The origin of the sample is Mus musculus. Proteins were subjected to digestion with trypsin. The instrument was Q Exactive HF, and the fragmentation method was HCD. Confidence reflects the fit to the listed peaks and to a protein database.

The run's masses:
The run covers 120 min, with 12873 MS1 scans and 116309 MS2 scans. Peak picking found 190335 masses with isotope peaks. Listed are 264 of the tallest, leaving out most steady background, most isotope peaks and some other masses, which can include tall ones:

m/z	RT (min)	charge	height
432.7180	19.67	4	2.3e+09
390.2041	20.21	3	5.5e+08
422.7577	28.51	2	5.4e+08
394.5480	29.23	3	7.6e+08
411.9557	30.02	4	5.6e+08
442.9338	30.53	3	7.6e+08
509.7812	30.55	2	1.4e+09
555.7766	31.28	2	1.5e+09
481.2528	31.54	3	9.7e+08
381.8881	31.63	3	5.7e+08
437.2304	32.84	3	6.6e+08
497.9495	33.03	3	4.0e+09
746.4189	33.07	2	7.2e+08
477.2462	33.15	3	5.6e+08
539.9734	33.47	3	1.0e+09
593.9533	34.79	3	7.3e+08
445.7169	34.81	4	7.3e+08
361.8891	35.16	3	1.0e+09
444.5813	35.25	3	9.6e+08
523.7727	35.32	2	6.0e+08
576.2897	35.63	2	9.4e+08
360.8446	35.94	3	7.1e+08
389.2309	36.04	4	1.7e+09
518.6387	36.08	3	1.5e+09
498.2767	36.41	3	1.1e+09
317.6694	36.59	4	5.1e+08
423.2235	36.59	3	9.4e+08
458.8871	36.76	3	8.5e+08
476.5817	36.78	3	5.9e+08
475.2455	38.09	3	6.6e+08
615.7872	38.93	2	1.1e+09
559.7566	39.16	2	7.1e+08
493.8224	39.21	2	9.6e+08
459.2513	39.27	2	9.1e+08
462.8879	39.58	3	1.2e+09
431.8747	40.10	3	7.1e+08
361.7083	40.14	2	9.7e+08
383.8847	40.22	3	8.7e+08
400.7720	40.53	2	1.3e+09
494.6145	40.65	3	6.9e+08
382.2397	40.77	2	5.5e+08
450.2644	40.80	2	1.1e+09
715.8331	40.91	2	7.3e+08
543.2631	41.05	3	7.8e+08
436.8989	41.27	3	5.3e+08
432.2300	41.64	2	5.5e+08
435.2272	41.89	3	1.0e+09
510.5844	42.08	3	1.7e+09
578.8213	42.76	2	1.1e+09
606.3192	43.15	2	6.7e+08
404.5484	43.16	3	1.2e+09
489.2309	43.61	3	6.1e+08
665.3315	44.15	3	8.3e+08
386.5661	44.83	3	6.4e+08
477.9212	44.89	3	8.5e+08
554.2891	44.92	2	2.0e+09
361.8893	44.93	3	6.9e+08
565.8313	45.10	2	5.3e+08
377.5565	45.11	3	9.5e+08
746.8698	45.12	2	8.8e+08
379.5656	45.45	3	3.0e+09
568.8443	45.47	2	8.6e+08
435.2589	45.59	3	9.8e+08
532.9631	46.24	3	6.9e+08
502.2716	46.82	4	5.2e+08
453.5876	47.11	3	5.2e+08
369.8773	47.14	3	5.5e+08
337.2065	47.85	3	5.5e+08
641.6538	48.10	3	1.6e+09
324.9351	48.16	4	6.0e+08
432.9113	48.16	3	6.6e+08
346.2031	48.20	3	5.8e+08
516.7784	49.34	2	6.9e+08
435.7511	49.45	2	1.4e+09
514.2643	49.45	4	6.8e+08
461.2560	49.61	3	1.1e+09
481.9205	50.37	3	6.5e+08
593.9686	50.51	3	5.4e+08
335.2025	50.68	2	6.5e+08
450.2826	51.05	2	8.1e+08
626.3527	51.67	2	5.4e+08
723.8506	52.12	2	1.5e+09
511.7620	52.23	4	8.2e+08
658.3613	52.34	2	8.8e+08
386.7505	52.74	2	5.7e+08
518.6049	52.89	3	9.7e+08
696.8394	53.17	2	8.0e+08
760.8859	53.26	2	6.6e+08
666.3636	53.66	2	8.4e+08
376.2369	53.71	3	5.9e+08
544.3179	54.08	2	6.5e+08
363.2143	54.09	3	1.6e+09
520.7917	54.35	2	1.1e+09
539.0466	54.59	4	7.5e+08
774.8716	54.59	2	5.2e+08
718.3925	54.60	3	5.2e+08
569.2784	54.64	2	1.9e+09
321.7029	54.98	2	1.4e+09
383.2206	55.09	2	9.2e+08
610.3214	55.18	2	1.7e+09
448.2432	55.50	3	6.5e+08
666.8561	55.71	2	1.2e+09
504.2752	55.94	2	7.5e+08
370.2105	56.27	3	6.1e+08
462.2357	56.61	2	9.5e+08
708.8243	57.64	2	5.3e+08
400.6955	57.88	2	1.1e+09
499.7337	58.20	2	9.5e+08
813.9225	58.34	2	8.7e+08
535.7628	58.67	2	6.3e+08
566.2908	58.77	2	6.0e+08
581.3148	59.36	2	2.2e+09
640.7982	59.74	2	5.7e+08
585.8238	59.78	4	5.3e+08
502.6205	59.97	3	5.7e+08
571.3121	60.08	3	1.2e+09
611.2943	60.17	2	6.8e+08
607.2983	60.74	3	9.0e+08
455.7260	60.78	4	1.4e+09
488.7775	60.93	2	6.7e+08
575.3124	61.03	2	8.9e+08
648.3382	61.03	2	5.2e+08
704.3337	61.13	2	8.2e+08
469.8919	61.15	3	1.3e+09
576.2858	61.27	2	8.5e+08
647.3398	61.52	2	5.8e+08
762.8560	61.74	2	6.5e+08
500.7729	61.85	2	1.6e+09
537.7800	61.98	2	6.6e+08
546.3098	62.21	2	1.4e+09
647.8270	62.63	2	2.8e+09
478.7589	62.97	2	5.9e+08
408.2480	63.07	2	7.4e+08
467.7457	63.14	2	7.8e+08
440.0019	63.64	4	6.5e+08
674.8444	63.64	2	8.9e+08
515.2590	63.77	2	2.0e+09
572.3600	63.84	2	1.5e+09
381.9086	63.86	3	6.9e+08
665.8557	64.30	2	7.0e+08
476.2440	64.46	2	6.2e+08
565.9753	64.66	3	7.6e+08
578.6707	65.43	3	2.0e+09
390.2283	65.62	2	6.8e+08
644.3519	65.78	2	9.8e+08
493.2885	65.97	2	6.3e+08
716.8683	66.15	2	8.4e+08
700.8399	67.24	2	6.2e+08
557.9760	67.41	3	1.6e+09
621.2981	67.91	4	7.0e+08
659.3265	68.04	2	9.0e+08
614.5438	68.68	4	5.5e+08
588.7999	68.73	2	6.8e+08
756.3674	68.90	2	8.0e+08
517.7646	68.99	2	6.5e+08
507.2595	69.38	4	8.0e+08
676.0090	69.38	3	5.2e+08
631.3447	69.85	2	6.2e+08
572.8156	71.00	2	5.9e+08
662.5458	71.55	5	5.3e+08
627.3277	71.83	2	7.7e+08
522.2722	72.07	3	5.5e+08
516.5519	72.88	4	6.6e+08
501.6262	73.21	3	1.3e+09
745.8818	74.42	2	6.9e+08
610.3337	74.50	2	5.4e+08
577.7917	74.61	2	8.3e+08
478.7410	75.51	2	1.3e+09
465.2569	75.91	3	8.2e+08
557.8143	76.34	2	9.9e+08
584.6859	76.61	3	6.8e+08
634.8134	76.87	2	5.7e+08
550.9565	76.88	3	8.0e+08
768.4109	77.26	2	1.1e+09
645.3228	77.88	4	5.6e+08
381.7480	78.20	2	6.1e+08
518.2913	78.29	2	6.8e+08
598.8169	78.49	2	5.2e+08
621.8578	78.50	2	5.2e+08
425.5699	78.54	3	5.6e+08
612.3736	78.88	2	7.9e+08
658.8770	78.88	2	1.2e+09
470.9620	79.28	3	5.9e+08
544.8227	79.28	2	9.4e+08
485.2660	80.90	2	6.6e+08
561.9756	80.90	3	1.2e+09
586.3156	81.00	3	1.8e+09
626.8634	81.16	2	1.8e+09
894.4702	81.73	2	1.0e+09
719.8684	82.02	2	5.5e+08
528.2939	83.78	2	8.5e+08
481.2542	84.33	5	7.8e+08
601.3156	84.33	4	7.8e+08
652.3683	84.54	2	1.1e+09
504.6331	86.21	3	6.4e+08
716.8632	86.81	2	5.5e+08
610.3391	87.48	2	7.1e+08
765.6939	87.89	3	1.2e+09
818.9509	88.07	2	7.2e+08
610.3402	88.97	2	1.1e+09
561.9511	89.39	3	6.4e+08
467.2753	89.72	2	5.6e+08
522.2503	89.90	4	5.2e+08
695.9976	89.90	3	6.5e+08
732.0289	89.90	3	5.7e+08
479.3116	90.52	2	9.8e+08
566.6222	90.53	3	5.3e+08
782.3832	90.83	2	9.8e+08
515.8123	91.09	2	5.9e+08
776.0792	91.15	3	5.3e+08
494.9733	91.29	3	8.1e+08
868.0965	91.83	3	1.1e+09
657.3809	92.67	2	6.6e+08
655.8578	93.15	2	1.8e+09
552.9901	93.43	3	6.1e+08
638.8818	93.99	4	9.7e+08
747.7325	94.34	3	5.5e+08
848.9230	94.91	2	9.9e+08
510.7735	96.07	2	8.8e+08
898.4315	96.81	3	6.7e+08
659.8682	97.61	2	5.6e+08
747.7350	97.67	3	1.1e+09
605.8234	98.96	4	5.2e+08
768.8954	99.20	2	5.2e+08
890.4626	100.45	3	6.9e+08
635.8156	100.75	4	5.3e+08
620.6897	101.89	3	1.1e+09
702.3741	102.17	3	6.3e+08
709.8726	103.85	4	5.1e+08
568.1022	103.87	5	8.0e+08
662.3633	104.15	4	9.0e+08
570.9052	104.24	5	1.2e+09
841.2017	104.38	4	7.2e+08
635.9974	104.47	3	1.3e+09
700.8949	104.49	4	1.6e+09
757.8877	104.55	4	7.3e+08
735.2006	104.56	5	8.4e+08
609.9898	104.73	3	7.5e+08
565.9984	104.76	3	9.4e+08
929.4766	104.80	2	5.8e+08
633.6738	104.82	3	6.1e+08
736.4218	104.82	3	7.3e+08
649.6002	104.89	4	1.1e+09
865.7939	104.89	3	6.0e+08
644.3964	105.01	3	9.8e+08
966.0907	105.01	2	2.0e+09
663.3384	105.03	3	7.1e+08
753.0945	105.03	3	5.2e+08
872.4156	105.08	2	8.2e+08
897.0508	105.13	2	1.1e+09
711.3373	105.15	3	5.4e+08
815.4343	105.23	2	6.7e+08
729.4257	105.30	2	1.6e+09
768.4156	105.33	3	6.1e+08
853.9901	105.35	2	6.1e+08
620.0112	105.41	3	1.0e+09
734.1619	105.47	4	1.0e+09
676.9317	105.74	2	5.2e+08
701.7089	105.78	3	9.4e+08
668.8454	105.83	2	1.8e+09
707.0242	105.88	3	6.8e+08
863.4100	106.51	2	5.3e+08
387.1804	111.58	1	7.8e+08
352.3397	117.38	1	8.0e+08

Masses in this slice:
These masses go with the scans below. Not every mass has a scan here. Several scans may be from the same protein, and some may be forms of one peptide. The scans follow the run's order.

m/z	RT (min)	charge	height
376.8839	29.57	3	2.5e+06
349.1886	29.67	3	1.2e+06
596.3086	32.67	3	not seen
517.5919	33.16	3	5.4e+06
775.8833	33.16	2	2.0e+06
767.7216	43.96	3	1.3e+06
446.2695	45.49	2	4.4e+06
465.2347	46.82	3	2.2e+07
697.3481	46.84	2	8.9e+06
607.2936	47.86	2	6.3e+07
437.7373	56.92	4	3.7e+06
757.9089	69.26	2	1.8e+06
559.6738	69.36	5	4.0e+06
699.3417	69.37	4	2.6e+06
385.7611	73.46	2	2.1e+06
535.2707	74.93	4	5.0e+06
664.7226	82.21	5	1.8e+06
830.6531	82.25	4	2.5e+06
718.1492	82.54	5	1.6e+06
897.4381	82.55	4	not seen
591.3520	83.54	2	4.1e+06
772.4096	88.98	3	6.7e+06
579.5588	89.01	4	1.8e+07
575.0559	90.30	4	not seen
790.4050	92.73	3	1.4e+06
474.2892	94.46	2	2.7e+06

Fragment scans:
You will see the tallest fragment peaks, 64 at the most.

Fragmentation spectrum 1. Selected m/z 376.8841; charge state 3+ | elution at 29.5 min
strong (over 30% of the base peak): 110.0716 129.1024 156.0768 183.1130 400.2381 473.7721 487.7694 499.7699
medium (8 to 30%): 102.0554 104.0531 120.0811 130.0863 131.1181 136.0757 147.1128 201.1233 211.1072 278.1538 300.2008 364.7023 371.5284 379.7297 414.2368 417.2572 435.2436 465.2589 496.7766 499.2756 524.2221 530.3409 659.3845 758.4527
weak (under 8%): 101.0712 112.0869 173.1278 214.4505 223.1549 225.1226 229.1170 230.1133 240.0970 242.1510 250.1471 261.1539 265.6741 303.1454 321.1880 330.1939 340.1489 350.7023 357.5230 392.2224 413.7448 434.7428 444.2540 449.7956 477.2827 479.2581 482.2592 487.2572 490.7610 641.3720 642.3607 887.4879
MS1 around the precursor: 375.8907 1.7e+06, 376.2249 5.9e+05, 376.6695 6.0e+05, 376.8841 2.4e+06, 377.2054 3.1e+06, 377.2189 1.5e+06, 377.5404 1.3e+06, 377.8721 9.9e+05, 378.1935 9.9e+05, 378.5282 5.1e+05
Peak assignments:
- y1 +K, 147.11
- y2 +N, 261.15
- y3 +R, 417.26
- y4 +I, 530.34
- y4(2+), 265.67
- y5 +E, 659.38
- y5(2+), 330.19
- y6 +V, 758.45
- y6(2+), 379.73
- y7 +E, 887.49
- y7(2+), 444.25
- b2 +LQ, 242.15
- y1-18, 129.10
- y1-17, 130.09
- y5-18, 641.37
- y5-17, 642.36
- y5-18(2+), 321.19
- y7-18(2+), 435.24
- y8-18(2+), 499.28
- y8-17(2+), 499.77
- b2-17, 225.12
- imm. Q, 101.07
- imm. E, 102.06
- imm. R-17, 112.09
Best candidate: LQEVEIRNK (prob. 99%)
Source protein: Homer protein homolog 1 (Homer1, Q9Z2Y3)

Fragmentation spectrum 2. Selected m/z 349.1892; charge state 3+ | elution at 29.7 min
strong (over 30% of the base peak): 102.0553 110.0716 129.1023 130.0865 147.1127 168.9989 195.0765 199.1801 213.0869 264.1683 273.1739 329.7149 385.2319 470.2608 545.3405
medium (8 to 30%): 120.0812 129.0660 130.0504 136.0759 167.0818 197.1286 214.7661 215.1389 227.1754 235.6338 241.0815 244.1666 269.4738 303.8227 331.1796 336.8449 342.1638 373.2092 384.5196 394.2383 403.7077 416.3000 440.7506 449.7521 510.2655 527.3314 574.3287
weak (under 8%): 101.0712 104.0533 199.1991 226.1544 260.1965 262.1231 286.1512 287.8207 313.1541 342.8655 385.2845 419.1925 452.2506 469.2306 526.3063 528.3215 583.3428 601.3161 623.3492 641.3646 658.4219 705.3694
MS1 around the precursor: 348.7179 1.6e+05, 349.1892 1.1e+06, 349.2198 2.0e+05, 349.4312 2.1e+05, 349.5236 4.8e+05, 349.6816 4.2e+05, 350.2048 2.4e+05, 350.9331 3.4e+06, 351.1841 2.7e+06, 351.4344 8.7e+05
Peak assignments:
- y1 +K, 147.11
- y2 +L, 260.20
- y3 +R, 416.30
- y4 +E, 545.34
- y4(2+), 273.17
- y5 +I, 658.42
- y5(2+), 329.71
- y6(2+) +E, 394.24
- y1-18, 129.10
- y1-17, 130.09
- y4-18, 527.33
- y4-18(2+), 264.17
- y6-18(2+), 385.23
- y7-18(2+), 449.75
- b2-18, 241.08
- a1, 102.06
Best candidate: EEEIERLK (prob. 98%)
Source protein: Homer protein homolog 1 (Homer1, Q9Z2Y3) (or a close relative)

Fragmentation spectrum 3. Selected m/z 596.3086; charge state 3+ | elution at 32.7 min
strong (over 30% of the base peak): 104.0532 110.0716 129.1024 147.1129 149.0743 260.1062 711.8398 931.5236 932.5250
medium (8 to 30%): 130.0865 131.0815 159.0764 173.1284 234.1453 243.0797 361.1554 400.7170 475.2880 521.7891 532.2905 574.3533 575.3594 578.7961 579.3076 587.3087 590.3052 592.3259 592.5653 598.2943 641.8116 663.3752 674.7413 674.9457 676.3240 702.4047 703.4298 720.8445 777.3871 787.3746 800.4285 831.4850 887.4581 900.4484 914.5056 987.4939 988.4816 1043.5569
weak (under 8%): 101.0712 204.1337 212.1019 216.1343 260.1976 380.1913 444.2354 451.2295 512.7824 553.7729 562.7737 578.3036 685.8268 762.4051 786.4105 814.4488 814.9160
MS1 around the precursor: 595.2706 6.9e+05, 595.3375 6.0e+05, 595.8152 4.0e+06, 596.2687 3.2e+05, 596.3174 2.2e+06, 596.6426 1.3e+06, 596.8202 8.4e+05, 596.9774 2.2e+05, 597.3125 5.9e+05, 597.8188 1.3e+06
Peak assignments:
- y1 +K, 147.11
- y2 +S, 234.15
- y6, 592.33
- y7 +A, 663.38
- y8 +H, 800.43
- y8(2+), 400.72
- y9 +S, 887.46
- y9(2+), 444.24
- y15(2+), 786.41
- y16(2+) +G, 814.92
- b2 +SA, 159.08
- b8, 787.37
- b9 +L, 900.45
- b10 +S, 987.49
- b11(2+) +H, 562.77
- b12(2+) +A, 598.29
- b13(2+) +S, 641.81
- b15(2+) +SA, 720.84
- b16(2+) +I, 777.39
- y1-18, 129.10
- y1-17, 130.09
- y2-18, 216.13
- b11-18(2+), 553.77
- b14-18(2+), 676.32
- b15-18(2+), 711.84
- a2, 131.08
- precursor-18(3+), 590.31
- imm. Q, 101.07
- imm. H, 110.07
Best candidate: SAGDRTQALSHASSAISK (prob. 99%)
Source protein: Homer protein homolog 1 (Homer1, Q9Z2Y3)

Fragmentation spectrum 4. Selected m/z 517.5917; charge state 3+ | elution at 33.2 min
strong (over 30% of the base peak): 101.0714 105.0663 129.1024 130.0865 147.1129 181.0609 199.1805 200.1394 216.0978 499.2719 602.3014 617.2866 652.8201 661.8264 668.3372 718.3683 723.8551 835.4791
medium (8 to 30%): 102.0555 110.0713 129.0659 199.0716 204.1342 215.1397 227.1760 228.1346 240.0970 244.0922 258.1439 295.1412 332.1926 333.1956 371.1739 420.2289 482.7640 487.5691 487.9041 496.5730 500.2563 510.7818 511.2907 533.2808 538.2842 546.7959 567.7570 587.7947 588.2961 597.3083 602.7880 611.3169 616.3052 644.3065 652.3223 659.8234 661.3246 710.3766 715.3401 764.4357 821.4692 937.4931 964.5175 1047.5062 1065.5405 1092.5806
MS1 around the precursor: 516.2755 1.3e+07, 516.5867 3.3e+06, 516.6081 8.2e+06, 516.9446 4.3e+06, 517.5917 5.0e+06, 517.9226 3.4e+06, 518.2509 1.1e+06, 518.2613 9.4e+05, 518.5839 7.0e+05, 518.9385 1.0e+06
Peak assignments:
- y1 +K, 147.11
- y6, 764.44
- y7 +A, 835.48
- y8 +E, 964.52
- y8(2+), 482.76
- y9 +Q, 1092.58
- y9(2+), 546.80
- y10(2+) +E, 611.32
- y11(2+) +N, 668.34
- b2 +SQ, 216.10
- y1-18, 129.10
- y1-17, 130.09
- y9-17(2+), 538.28
- y11-17(2+), 659.82
- y12-17(2+), 723.86
- b2-17, 199.07
- imm. Q, 101.07
- imm. E, 102.06
Best candidate: SQNEQEAFRSNLK (prob. 99%)
Source protein: Homer protein homolog 1 (Homer1, Q9Z2Y3)

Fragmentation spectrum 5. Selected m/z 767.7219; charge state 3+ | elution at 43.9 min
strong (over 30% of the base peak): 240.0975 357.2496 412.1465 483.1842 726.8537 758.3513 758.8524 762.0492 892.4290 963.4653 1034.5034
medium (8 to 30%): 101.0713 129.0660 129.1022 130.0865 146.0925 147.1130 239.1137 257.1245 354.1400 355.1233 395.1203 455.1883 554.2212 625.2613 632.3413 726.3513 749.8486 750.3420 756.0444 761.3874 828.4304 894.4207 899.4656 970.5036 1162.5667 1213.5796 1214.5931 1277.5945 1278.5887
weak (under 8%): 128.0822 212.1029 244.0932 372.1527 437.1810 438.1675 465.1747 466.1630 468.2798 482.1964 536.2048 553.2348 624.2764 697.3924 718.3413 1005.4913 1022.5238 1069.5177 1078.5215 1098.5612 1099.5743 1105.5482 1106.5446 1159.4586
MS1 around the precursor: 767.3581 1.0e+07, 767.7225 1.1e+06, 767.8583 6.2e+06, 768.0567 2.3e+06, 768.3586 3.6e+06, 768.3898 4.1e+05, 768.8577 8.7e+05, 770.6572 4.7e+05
Peak assignments:
- y1 +K, 147.11
- y17(2+), 1022.52
- b9, 1069.52
- b16(2+), 963.47
- y1-18, 129.10
- y1-17, 130.09
- y10-18, 1214.59
- y15-18(2+), 899.47
- y18-17(2+), 1078.52
- b2-18, 240.10
- b17-17(2+), 1005.49
- a1, 101.07
- precursor-17(3+), 762.05
Best candidate: QEIDNARELQEQRDSLTQK (prob. 60%)
Source protein: Homer protein homolog 1 (Homer1, Q9Z2Y3), if the peptide is right
Further peaks fit a co-eluting peptide: QQDGAAAMEM(ox)QPLK (2+), giving b2 257.12, y3 357.25, b3 372.15, y5 632.34, y6 761.39, y7 892.43, y9 1034.50, y11 1162.57, y12 1277.59

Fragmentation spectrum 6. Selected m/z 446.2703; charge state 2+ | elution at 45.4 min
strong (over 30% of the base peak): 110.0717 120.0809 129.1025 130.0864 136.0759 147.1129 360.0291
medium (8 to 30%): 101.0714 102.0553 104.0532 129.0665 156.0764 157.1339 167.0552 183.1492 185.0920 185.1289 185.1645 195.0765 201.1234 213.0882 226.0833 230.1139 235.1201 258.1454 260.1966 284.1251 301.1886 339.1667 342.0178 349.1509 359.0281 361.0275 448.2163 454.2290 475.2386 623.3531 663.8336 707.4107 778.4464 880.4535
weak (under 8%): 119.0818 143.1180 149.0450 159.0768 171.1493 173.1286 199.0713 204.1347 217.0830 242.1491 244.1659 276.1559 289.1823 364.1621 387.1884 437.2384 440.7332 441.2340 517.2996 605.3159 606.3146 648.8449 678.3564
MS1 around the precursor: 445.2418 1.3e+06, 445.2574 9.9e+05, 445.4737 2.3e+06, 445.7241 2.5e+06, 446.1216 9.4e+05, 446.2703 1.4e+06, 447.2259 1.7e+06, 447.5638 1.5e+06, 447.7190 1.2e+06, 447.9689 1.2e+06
Peak assignments:
- y1 +K, 147.11
- y2 +I, 260.20
- y6, 707.41
- y7 +A, 778.45
- b2 +IA, 185.13
- y1-18, 129.10
- y1-17, 130.09
- a2, 157.13
- int NAY, 349.15
- int NAYV, 448.22
- imm. Y, 136.08
Best candidate: IANAYVIK (prob. 99%)
Source protein: Regulator of microtubule dynamics protein 1 (Rmdn1, Q9DCV4)

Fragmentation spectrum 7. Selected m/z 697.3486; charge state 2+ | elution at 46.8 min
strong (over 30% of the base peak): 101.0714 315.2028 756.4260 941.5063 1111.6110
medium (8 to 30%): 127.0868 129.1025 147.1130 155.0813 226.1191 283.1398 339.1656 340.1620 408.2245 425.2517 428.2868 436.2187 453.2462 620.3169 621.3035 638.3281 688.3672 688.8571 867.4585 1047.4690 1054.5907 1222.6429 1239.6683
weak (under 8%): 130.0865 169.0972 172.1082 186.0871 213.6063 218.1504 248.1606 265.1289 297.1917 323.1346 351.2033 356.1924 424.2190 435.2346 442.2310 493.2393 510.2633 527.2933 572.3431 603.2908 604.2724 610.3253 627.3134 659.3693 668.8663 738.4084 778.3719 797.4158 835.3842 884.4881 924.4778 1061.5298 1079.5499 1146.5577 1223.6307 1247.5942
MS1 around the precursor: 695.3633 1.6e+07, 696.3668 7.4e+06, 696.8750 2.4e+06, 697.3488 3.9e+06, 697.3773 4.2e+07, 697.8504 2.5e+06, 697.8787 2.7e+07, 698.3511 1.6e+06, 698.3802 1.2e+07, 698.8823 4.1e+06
Peak assignments:
- y1 +K, 147.11
- y2 +T, 248.16
- b7, 778.37
- b8 +G, 835.38
- b10 +PD, 1047.47
- b11 +V, 1146.56
- b12 +T, 1247.59
- y1-18, 129.10
- y1-17, 130.09
- imm. Q, 101.07
Best candidate: RGVSCQFGPDVTK (prob. 90%)
Source protein: Serine/threonine-protein phosphatase 5 (Ppp5c, Q60676)

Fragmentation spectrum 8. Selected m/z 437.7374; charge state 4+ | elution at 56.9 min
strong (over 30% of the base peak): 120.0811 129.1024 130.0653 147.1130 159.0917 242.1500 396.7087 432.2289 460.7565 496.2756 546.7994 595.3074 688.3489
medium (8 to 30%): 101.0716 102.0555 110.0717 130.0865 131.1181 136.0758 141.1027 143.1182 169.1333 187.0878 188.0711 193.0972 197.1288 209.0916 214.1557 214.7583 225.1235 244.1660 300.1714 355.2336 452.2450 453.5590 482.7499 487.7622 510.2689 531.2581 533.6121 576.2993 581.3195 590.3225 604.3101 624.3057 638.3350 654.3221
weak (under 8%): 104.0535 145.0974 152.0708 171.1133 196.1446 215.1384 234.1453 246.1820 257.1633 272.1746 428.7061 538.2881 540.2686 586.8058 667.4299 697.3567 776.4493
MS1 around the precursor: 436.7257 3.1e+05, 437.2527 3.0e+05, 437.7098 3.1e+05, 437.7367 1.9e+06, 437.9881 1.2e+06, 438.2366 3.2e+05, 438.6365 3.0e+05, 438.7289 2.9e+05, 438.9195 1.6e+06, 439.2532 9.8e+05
Peak assignments:
- y1 +K, 147.11
- y7(2+), 460.76
- y8(2+) +A, 496.28
- y9(2+) +T, 546.80
- y10(2+) +D, 604.31
- y11(2+) +W, 697.36
- b2 +IQ, 242.15
- b3 +L, 355.23
- y1-18, 129.10
- y1-17, 130.09
- y7-17(2+), 452.25
- y8-17(2+), 487.76
- y9-17(2+), 538.29
- y10-18(2+), 595.31
- y11-18(2+), 688.35
- b2-17, 225.12
- b5-18, 638.34
- a2, 214.16
- int LW-28, 272.17
- int LW, 300.17
- imm. Q, 101.07
- imm. E, 102.06
- imm. F, 120.08
- imm. W, 159.09
Best candidate: IQLWDTAGQERFRK (prob. 99%)
Source protein: Ras-related protein Rab-33B (Rab33b, O35963)

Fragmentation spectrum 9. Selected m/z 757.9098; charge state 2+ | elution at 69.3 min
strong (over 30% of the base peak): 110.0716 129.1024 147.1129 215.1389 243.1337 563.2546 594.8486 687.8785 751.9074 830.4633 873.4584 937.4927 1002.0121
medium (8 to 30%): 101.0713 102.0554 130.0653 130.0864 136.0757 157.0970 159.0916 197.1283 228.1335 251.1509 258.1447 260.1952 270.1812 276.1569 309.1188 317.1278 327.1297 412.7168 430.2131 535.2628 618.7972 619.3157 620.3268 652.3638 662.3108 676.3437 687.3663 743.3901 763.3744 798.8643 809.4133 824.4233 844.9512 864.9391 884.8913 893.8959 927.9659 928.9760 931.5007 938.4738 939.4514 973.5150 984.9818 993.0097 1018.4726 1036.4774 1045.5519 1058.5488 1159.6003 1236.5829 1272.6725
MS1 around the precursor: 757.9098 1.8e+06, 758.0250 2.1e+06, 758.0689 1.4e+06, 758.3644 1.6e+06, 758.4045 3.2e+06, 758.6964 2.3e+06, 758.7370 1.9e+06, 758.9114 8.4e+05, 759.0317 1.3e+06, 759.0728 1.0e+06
Peak assignments:
- y1 +K, 147.11
- y2 +L, 260.20
- y6, 620.33
- y8 +PL, 830.46
- y9 +T, 931.50
- y10 +N, 1045.55
- y11 +N, 1159.60
- y12 +I, 1272.67
- b2 +EI, 243.13
- y1-18, 129.10
- y1-17, 130.09
- a1, 102.06
- a2, 215.14
- int LGS, 258.14
Best candidate: EIINNTPLGSSELK (prob. 99%)
Source protein: IQ calmodulin-binding motif-containing protein 1 (Iqcb1, Q8BP00)

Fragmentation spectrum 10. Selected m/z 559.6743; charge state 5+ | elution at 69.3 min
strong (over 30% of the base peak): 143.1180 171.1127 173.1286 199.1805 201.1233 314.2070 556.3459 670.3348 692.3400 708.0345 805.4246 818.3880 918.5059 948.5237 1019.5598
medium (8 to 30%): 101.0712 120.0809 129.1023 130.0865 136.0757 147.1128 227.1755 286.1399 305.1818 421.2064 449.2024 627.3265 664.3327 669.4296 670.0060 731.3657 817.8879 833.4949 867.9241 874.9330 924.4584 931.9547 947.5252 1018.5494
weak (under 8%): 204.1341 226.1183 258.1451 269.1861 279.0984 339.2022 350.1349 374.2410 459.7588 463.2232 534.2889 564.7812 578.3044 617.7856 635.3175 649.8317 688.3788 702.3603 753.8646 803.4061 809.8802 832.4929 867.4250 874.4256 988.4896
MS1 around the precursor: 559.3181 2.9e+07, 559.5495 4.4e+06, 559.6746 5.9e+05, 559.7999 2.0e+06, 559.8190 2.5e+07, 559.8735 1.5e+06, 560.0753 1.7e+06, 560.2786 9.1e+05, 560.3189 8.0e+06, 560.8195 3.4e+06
Peak assignments:
- y1 +K, 147.11
- y8, 924.46
- y10(2+) +GF, 564.78
- y12(2+) +GL, 649.83
- y13(2+) +Y, 731.37
- b11(2+), 617.79
- y1-18, 129.10
- y1-17, 130.09
- imm. Q, 101.07
- imm. F, 120.08
- imm. Y, 136.08
Best candidate: FGQWADSRANTVYGLGFSSEHHLSK (prob. 90%)
Source protein: Homer protein homolog 1 (Homer1, Q9Z2Y3)
Further peaks fit a co-eluting peptide: VADYIPQLAK (2+), giving b2 171.11, b3 286.14, b4 449.20, y5 556.35, y6 669.43, y7 832.49, y8 947.53

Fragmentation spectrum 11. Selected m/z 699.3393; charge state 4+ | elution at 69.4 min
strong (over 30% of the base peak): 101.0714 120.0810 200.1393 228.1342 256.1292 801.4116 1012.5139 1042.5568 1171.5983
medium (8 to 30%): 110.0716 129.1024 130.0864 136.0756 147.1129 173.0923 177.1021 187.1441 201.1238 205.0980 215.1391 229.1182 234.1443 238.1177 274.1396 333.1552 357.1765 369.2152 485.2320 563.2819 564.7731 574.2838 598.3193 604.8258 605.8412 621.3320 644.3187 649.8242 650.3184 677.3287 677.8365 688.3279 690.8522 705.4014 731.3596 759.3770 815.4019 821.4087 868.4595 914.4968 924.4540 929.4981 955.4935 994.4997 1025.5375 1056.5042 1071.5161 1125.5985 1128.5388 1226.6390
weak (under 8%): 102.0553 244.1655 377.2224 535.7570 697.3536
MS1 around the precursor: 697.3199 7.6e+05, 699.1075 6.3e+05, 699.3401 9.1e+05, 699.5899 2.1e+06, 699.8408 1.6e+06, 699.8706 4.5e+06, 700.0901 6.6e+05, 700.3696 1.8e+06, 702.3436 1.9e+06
Same neutral mass as scan 10, in a different charge state and at about the same time. The peaks in common include that scan's y1, y8, y10(2+), y12(2+) and y13(2+).
Peak assignments:
- y1 +K, 147.11
- y2 +S, 234.14
- y8, 924.45
- y9 +F, 1071.52
- y10 +G, 1128.54
- y10(2+), 564.77
- y12(2+) +GL, 649.82
- y13(2+) +Y, 731.36
- y19(3+), 697.35
- y21(3+) +AD, 759.38
- y22(3+) +W, 821.41
- b2 +FG, 205.10
- b3 +Q, 333.16
- y1-18, 129.10
- y1-17, 130.09
- a2, 177.10
- int GLG, 228.13
- imm. Q, 101.07
- imm. E, 102.06
- imm. H, 110.07
- imm. F, 120.08
- imm. Y, 136.08
Best candidate: FGQWADSRANTVYGLGFSSEHHLSK (prob. 90%)
Source protein: Homer protein homolog 1 (Homer1, Q9Z2Y3)

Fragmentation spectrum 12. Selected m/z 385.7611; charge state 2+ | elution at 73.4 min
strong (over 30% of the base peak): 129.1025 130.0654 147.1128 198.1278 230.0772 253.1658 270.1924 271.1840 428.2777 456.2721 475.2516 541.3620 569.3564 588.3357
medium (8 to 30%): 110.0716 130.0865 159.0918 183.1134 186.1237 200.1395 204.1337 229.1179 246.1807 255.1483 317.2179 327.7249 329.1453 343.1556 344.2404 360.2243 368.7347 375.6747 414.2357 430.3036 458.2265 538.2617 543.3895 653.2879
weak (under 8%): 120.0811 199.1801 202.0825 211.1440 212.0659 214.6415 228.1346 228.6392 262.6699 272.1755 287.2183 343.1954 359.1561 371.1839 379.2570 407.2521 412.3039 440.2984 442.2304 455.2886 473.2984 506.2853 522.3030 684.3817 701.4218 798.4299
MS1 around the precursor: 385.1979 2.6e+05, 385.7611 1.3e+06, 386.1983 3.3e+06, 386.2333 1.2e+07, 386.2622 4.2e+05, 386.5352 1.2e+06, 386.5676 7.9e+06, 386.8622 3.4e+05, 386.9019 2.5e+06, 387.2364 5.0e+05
Peak assignments:
- y1 +K, 147.11
- y2 +G, 204.13
- y3 +L, 317.22
- y4 +L, 430.30
- y5 +L, 543.39
- b2 +NL, 228.13
- y1-18, 129.10
- y1-17, 130.09
- y2-18, 186.12
- a2, 200.14
Best candidate: NLLLLGK (prob. 80%)
Source protein: Regulator of microtubule dynamics protein 1 (Rmdn1, Q9DCV4), if the peptide is right

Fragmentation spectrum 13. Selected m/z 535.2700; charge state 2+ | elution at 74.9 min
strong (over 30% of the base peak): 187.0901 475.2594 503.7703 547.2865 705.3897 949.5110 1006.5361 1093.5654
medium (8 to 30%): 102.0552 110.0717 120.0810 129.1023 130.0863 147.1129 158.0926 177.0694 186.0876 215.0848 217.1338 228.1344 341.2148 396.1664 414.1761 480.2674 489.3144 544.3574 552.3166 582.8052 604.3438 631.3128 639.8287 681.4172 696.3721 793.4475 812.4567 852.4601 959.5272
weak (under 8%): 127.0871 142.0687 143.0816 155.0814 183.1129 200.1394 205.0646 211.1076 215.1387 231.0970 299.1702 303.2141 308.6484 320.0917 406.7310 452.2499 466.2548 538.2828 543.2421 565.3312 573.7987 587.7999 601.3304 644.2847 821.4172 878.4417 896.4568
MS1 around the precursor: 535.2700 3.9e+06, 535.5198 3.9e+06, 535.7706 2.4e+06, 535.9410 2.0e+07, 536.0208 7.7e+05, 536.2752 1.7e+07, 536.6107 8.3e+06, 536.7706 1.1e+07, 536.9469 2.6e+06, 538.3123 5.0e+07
Peak assignments: none made
Best candidate: no reliable match
Some peaks fit a peptide that may have been co-isolated: EFHFTSSTEIFMHQLRK (4+), giving y1 147.11, y2 303.21, b3 414.18, y4 544.36, y5 681.42, y6 812.46, y7 959.53

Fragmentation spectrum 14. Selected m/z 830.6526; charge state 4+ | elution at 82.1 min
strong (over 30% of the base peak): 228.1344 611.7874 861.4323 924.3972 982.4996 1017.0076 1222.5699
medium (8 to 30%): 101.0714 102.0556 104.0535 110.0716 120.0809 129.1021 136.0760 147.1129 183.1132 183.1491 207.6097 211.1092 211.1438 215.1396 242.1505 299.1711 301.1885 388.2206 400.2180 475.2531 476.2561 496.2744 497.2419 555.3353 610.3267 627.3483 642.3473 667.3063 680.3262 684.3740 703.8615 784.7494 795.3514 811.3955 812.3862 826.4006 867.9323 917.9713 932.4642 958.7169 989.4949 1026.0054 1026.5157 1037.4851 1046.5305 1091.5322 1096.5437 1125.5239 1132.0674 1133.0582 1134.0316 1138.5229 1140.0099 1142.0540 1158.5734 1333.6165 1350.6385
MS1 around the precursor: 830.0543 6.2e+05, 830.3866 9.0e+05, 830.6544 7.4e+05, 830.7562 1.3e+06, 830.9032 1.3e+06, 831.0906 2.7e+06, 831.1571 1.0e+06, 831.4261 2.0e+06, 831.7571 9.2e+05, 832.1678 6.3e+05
Peak assignments:
- y1 +K, 147.11
- y3 +GP, 301.19
- y4 +S, 388.22
- y6 +EY, 680.33
- y7 +D, 795.35
- y8 +E, 924.40
- y9 +I, 1037.49
- y10 +T, 1138.52
- b13(2+), 703.86
- b16(2+) +SLD, 861.43
- b17(2+) +I, 917.97
- b18(2+) +E, 982.50
- b19(2+) +S, 1026.01
- b20(2+) +M, 1091.53
- b21(2+) +T, 1142.05
- y1-18, 129.10
- b9-17, 989.49
- b19-18(2+), 1017.01
- b21-18(2+), 1133.06
- precursor-17(4+), 826.40
- int TI, 215.14
- int IAG, 242.15
- imm. E, 102.06
- imm. M, 104.05
- imm. H, 110.07
- imm. Y, 136.08
- b19(2+) iso1, 1026.52
Best candidate: AIAGDEHRRSVVDSLDIESMTIEDEYSGPK (prob. 90%)
Source protein: Serine/threonine-protein phosphatase 5 (Ppp5c, Q60676)

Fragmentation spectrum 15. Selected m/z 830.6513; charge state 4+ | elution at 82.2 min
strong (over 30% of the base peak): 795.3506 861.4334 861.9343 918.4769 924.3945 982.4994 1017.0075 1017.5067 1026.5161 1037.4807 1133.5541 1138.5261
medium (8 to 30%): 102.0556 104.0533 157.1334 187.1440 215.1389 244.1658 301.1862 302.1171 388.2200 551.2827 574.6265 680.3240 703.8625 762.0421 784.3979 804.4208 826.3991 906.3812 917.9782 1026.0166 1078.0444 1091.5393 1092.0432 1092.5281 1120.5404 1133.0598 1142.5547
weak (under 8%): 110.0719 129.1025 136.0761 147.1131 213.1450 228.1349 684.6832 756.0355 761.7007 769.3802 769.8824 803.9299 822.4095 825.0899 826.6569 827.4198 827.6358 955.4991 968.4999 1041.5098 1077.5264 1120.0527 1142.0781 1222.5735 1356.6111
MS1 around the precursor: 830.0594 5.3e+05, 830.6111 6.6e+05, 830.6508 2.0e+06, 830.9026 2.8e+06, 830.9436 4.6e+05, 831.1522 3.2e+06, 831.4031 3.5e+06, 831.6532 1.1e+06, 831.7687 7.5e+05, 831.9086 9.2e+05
Same precursor as scan 14 and at about the same time. Shared peaks include that scan's y1, y3, y4, y6, y7, y8, y9 and y10.
Peak assignments:
- y1 +K, 147.11
- y2 +P, 244.17
- y3 +G, 301.19
- y4 +S, 388.22
- y5 +Y, 551.28
- y6 +E, 680.32
- y7 +D, 795.35
- y8 +E, 924.39
- y9 +I, 1037.48
- y10 +T, 1138.53
- y12 +SM, 1356.61
- b13(2+), 703.86
- b15(2+) +SL, 803.93
- b16(2+) +D, 861.43
- b16(3+), 574.63
- b17(2+) +I, 917.98
- b18(2+) +E, 982.50
- b19(2+) +S, 1026.02
- b20(2+) +M, 1091.54
- b21(3+) +T, 761.70
- y1-18, 129.10
- y8-18, 906.38
- b19-18(2+), 1017.01
- b19-17(2+), 1017.51
- b21-18(2+), 1133.06
- b21-17(2+), 1133.55
- a2, 157.13
- precursor-17(4+), 826.40
- int TI-28, 187.14
- int TI, 215.14
- imm. E, 102.06
- imm. M, 104.05
- imm. H, 110.07
- imm. Y, 136.08
- b21(3+) iso1, 762.04
- precursor-17(4+) iso1, 826.66
- b16(2+) iso1, 861.93
- b17(2+) iso1, 918.48
- b19(2+) iso1, 1026.52
- b20(2+) iso1, 1092.04
Best candidate: AIAGDEHRRSVVDSLDIESMTIEDEYSGPK (prob. 99%)
Source protein: Serine/threonine-protein phosphatase 5 (Ppp5c, Q60676)

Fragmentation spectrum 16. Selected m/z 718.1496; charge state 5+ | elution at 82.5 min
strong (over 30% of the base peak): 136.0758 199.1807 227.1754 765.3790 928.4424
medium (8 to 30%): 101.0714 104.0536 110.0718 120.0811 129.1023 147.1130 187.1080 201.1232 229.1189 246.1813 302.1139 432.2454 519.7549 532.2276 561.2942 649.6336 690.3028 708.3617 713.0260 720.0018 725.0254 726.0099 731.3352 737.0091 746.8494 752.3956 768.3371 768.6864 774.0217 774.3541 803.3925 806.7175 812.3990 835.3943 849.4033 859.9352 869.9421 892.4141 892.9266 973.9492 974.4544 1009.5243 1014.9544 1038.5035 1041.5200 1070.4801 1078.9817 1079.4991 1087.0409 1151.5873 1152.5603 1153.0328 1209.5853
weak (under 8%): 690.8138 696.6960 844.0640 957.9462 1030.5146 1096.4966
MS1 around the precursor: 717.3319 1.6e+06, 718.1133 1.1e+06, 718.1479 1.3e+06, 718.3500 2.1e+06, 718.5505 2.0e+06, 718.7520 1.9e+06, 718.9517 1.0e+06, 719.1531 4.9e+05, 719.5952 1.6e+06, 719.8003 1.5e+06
Peak assignments:
- y1 +K, 147.11
- y2 +V, 246.18
- y4 +GE, 432.25
- y5 +E, 561.29
- y6 +F, 708.36
- y7 +G, 765.38
- y8 +Y, 928.44
- y9 +I, 1041.52
- b2 +LL, 227.18
- b18(2+), 1087.04
- b18(3+), 725.03
- b19(2+) +M, 1152.56
- b20(2+) +N, 1209.59
- b20(3+), 806.72
- b21(3+) +Q, 849.40
- y1-18, 129.10
- y10-18, 1151.59
- a2, 199.18
- int EV-28, 201.12
- int EV, 229.12
- imm. Q, 101.07
- imm. M, 104.05
- imm. H, 110.07
- imm. F, 120.08
- imm. Y, 136.08
Best candidate: LLYPDHFHLLRGNHETDNMNQIYGFEGEVK (prob. 90%)
Source protein: Serine/threonine-protein phosphatase 5 (Ppp5c, Q60676)

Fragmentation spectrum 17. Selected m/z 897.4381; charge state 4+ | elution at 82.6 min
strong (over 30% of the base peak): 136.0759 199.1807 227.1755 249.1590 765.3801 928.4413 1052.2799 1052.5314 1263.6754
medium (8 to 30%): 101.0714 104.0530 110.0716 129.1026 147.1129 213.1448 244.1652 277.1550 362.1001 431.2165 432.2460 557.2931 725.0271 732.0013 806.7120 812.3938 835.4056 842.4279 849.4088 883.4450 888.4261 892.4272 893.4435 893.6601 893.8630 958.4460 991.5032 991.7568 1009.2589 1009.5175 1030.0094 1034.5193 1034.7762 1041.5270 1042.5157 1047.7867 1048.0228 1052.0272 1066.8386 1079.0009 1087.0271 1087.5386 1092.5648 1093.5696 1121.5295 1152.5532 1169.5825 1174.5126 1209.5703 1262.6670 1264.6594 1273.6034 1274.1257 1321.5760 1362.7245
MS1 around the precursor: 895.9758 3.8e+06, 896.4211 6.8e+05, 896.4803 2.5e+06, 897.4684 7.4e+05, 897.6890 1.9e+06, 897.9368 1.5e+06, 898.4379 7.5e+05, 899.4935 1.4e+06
The same neutral mass as scan 16, in a different charge state and at about the same time. The peaks in common include scan 16's b20(2+), b20(3+), b21(3+), y1, y4, y7, y8 and y9.
Peak assignments:
- y1 +K, 147.11
- y4 +GEV, 432.25
- y7 +GFE, 765.38
- y8 +Y, 928.44
- y9 +I, 1041.53
- y10 +Q, 1169.58
- b2 +LL, 227.18
- b17(2+), 1030.01
- b18(2+) +N, 1087.03
- b18(3+), 725.03
- b19(2+) +M, 1152.55
- b20(2+) +N, 1209.57
- b20(3+), 806.71
- b21(2+) +Q, 1273.60
- b21(3+), 849.41
- y1-18, 129.10
- a2, 199.18
- int LY-28, 249.16
- int LY, 277.16
- imm. Q, 101.07
- imm. M, 104.05
- imm. H, 110.07
- imm. Y, 136.08
Best candidate: LLYPDHFHLLRGNHETDNMNQIYGFEGEVK (prob. 90%)
Source protein: Serine/threonine-protein phosphatase 5 (Ppp5c, Q60676)
Further peaks fit a co-eluting peptide: DDMIFEDCGNVPSEPK (2+), giving y2 244.17, b3 362.10, y5 557.29, y11 1174.51, y12 1321.58

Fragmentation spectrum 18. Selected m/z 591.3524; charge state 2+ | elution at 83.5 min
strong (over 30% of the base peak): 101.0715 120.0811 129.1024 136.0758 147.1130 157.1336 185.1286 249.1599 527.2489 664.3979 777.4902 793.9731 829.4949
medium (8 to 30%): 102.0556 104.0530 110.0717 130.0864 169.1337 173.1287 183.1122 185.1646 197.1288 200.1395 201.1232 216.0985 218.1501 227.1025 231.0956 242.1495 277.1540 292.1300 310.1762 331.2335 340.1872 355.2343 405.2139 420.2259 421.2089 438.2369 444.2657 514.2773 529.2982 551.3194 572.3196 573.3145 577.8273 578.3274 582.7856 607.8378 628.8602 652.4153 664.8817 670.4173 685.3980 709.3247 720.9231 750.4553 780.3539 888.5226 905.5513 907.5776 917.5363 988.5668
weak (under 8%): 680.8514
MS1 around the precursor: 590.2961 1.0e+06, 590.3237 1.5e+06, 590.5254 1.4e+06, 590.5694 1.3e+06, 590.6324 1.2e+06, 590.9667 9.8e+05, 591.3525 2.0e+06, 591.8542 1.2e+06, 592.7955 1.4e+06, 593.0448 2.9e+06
Peak assignments:
- y1 +K, 147.11
- y2 +Y, 310.18
- y3 +Q, 438.24
- y4 +I, 551.32
- y5 +L, 664.40
- y6 +L, 777.49
- y7 +Q, 905.55
- b2 +LY, 277.15
- b3 +Q, 405.21
- y1-18, 129.10
- y1-17, 130.09
- y3-18, 420.23
- y3-17, 421.21
- y7-17, 888.52
- a2, 249.16
- int QLL, 355.23
- imm. Q, 101.07
- imm. Y, 136.08
Best candidate: LYQLLIQYK (prob. 99%)
Source protein: Regulator of microtubule dynamics protein 1 (Rmdn1, Q9DCV4)

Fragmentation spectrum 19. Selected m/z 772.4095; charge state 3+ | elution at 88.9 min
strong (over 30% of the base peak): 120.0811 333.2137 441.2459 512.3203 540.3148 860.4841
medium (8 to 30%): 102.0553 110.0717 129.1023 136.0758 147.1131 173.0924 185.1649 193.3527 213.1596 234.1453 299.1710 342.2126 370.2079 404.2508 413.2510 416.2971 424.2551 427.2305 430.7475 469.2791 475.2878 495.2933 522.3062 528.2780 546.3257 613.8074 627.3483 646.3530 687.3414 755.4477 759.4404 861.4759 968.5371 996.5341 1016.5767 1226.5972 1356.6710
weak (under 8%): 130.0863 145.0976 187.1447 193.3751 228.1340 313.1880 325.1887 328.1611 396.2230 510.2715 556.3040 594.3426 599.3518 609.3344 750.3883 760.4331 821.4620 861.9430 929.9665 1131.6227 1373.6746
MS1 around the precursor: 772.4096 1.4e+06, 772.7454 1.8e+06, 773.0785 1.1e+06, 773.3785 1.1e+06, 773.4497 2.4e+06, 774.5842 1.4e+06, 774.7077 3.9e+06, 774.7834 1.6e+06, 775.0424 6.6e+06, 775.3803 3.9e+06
Peak assignments:
- y1 +K, 147.11
- y3 +IR, 416.30
- y5 +DD, 646.35
- y6 +L, 759.44
- y7 +T, 860.48
- y7(2+), 430.75
- y9 +GV, 1016.58
- y10 +D, 1131.62
- y17(2+), 929.97
- b2 +VL, 213.16
- b5 +IMH, 594.34
- b8 +GGL, 821.46
- b9 +F, 968.54
- b13, 1356.67
- y1-18, 129.10
- y1-17, 130.09
- a2, 185.16
- int GGL, 228.13
- imm. E, 102.06
- imm. H, 110.07
- imm. F, 120.08
Best candidate: VLIMHGGLFSEDGVTLDDIRK (prob. 99%)
Source protein: Serine/threonine-protein phosphatase 5 (Ppp5c, Q60676)

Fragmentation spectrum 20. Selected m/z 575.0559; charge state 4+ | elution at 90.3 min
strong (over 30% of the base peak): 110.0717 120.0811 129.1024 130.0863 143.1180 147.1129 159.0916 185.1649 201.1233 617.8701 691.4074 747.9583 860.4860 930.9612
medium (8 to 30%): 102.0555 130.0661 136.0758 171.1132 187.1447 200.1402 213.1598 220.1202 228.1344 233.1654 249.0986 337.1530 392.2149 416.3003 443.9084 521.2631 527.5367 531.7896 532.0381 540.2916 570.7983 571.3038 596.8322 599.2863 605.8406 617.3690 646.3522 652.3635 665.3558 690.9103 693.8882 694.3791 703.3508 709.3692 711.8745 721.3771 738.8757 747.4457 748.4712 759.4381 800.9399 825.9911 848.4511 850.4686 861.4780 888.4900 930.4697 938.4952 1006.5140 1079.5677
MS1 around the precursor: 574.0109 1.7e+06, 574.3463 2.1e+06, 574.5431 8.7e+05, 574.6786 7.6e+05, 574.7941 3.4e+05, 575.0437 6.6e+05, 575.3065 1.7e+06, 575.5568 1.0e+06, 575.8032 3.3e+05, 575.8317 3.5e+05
Peak assignments:
- y1 +K, 147.11
- y3 +IR, 416.30
- y5 +DD, 646.35
- y6 +L, 759.44
- y7 +T, 860.49
- y13(2+), 738.88
- b2 +VL, 213.16
- y1-18, 129.10
- y1-17, 130.09
- y3-17(2+), 200.14
- a2, 185.16
- precursor-17(4+), 570.80
- int GGL, 228.13
- imm. E, 102.06
- imm. H, 110.07
- imm. F, 120.08
Best candidate: VLIMHGGLFSED(-h2o)GVTLDDIRK (prob. 25%) / VLIMHGGLFS(-h2o)EDGVTLDDIRK (prob. 5%) / VLIMHGGLFSE(-h2o)DGVTLDDIRK (prob. 5%)
The site of the modification is ambiguous.
Source protein: Serine/threonine-protein phosphatase 5 (Ppp5c, Q60676), if the peptide is right

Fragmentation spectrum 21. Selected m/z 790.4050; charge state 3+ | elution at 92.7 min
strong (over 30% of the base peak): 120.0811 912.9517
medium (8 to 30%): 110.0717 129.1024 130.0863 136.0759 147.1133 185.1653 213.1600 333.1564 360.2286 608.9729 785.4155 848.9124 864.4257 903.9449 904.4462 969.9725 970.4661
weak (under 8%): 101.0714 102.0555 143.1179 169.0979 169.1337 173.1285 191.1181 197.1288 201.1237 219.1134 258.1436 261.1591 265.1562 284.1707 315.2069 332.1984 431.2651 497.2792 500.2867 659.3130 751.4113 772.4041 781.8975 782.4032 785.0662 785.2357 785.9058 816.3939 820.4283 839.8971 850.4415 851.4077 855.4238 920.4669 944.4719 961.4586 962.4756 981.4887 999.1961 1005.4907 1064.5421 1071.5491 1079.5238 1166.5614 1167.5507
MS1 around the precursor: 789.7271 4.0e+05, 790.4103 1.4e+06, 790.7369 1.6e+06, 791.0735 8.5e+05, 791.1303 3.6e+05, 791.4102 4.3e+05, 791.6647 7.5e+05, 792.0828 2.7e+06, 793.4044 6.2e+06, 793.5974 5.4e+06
Peak assignments:
- y1 +K, 147.11
- y2 +H, 284.17
- y14(2+), 864.43
- y15(2+) +P, 912.95
- y17(2+) +AN, 1005.49
- b2 +VL, 213.16
- b3 +F, 360.23
- b4 +A, 431.27
- y1-18, 129.10
- y1-17, 130.09
- y14-18(2+), 855.42
- y15-18(2+), 903.94
- y15-17(2+), 904.45
- a2, 185.17
- int FA-28, 191.12
- int FA, 219.11
- int LF, 261.16
- int LFA, 332.20
- int FAN, 333.16
- imm. E, 102.06
- imm. H, 110.07
- imm. F, 120.08
- imm. Y, 136.08
Best candidate: VLFANPPSSTYEEALRYFHK (prob. 90%)
Source protein: Regulator of microtubule dynamics protein 1 (Rmdn1, Q9DCV4)

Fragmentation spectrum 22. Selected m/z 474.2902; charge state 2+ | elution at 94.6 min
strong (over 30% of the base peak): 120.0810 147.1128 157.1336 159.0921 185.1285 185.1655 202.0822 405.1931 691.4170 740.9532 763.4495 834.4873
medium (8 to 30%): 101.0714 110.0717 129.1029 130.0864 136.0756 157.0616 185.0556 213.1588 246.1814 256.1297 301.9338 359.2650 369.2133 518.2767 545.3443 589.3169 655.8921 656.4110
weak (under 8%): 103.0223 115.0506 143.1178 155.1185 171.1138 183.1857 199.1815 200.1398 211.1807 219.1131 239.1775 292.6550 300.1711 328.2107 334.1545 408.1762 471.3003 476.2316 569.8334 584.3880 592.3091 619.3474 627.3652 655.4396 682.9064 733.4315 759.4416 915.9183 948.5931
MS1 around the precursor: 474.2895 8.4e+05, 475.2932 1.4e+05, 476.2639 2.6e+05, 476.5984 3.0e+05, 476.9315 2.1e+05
Peak assignments:
- y1 +K, 147.11
- y2 +V, 246.18
- y3 +L, 359.27
- y4 +W, 545.34
- y6 +AF, 763.45
- y7 +A, 834.49
- b2 +LA, 185.13
- b5 +AFW, 589.32
- y1-18, 129.10
- y1-17, 130.09
- a2, 157.13
- int LV-28, 185.17
- int LV, 213.16
- int AF, 219.11
- int WL, 300.17
- int FW, 334.15
- int AFW, 405.19
- int AAFW, 476.23
- int AFWL, 518.28
- imm. F, 120.08
- imm. W, 159.09
Best candidate: LAAFWLVK (prob. 99%)
Source protein: Regulator of microtubule dynamics protein 1 (Rmdn1, Q9DCV4)

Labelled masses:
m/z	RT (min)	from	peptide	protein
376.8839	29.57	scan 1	LQEVEIRNK	Homer1
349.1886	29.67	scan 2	EEEIERLK	Homer1 (or a close relative)
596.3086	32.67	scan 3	SAGDRTQALSHASSAISK	Homer1
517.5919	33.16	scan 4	SQNEQEAFRSNLK	Homer1
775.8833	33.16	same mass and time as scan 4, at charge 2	SQNEQEAFRSNLK	Homer1
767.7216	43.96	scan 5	QEIDNARELQEQRDSLTQK (uncertain)	Homer1, if the peptide is right
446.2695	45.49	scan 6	IANAYVIK	Rmdn1
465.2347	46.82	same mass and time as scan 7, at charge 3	RGVSCQFGPDVTK	Ppp5c
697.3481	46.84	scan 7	RGVSCQFGPDVTK	Ppp5c
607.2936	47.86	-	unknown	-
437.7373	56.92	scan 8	IQLWDTAGQERFRK	Rab33b
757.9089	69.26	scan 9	EIINNTPLGSSELK	Iqcb1
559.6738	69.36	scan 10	FGQWADSRANTVYGLGFSSEHHLSK	Homer1
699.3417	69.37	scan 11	FGQWADSRANTVYGLGFSSEHHLSK	Homer1
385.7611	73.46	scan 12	NLLLLGK (uncertain)	Rmdn1, if the peptide is right
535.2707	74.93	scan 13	unknown	-
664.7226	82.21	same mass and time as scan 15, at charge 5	AIAGDEHRRSVVDSLDIESMTIEDEYSGPK	Ppp5c
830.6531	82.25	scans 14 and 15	AIAGDEHRRSVVDSLDIESMTIEDEYSGPK	Ppp5c
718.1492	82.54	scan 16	LLYPDHFHLLRGNHETDNMNQIYGFEGEVK	Ppp5c
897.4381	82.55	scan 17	LLYPDHFHLLRGNHETDNMNQIYGFEGEVK	Ppp5c
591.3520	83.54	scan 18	LYQLLIQYK	Rmdn1
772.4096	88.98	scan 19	VLIMHGGLFSEDGVTLDDIRK	Ppp5c
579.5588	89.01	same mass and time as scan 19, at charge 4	VLIMHGGLFSEDGVTLDDIRK	Ppp5c
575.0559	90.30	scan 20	VLIMHGGLFSED(-h2o)GVTLDDIRK (only a guess)	Ppp5c, if the peptide is right
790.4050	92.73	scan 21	VLFANPPSSTYEEALRYFHK	Rmdn1
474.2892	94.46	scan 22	LAAFWLVK	Rmdn1

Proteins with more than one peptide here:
- Scans 1, 2, 3, 4, 10 and 11: 5 peptides of Homer protein homolog 1 (Homer1, Q9Z2Y3). These scans cover residues 74-98, 176-193, 276-283, 303-311 and 327-339 of its 366 residues. 1 of the peptides could also come from a close relative. Scan 5 may belong here too.
- Scans 6, 18, 21 and 22: 4 peptides of Regulator of microtubule dynamics protein 1 (Rmdn1, Q9DCV4). These scans cover residues 97-105, 179-186, 226-245 and 273-280 of its 305 residues. Scan 12 may belong here too.
- Scans 7, 14, 15, 16, 17 and 19: 4 peptides of Serine/threonine-protein phosphatase 5 (Ppp5c, Q60676). These scans cover residues 151-180, 291-320, 348-368 and 400-412 of its 499 residues. Scan 20 may belong here too.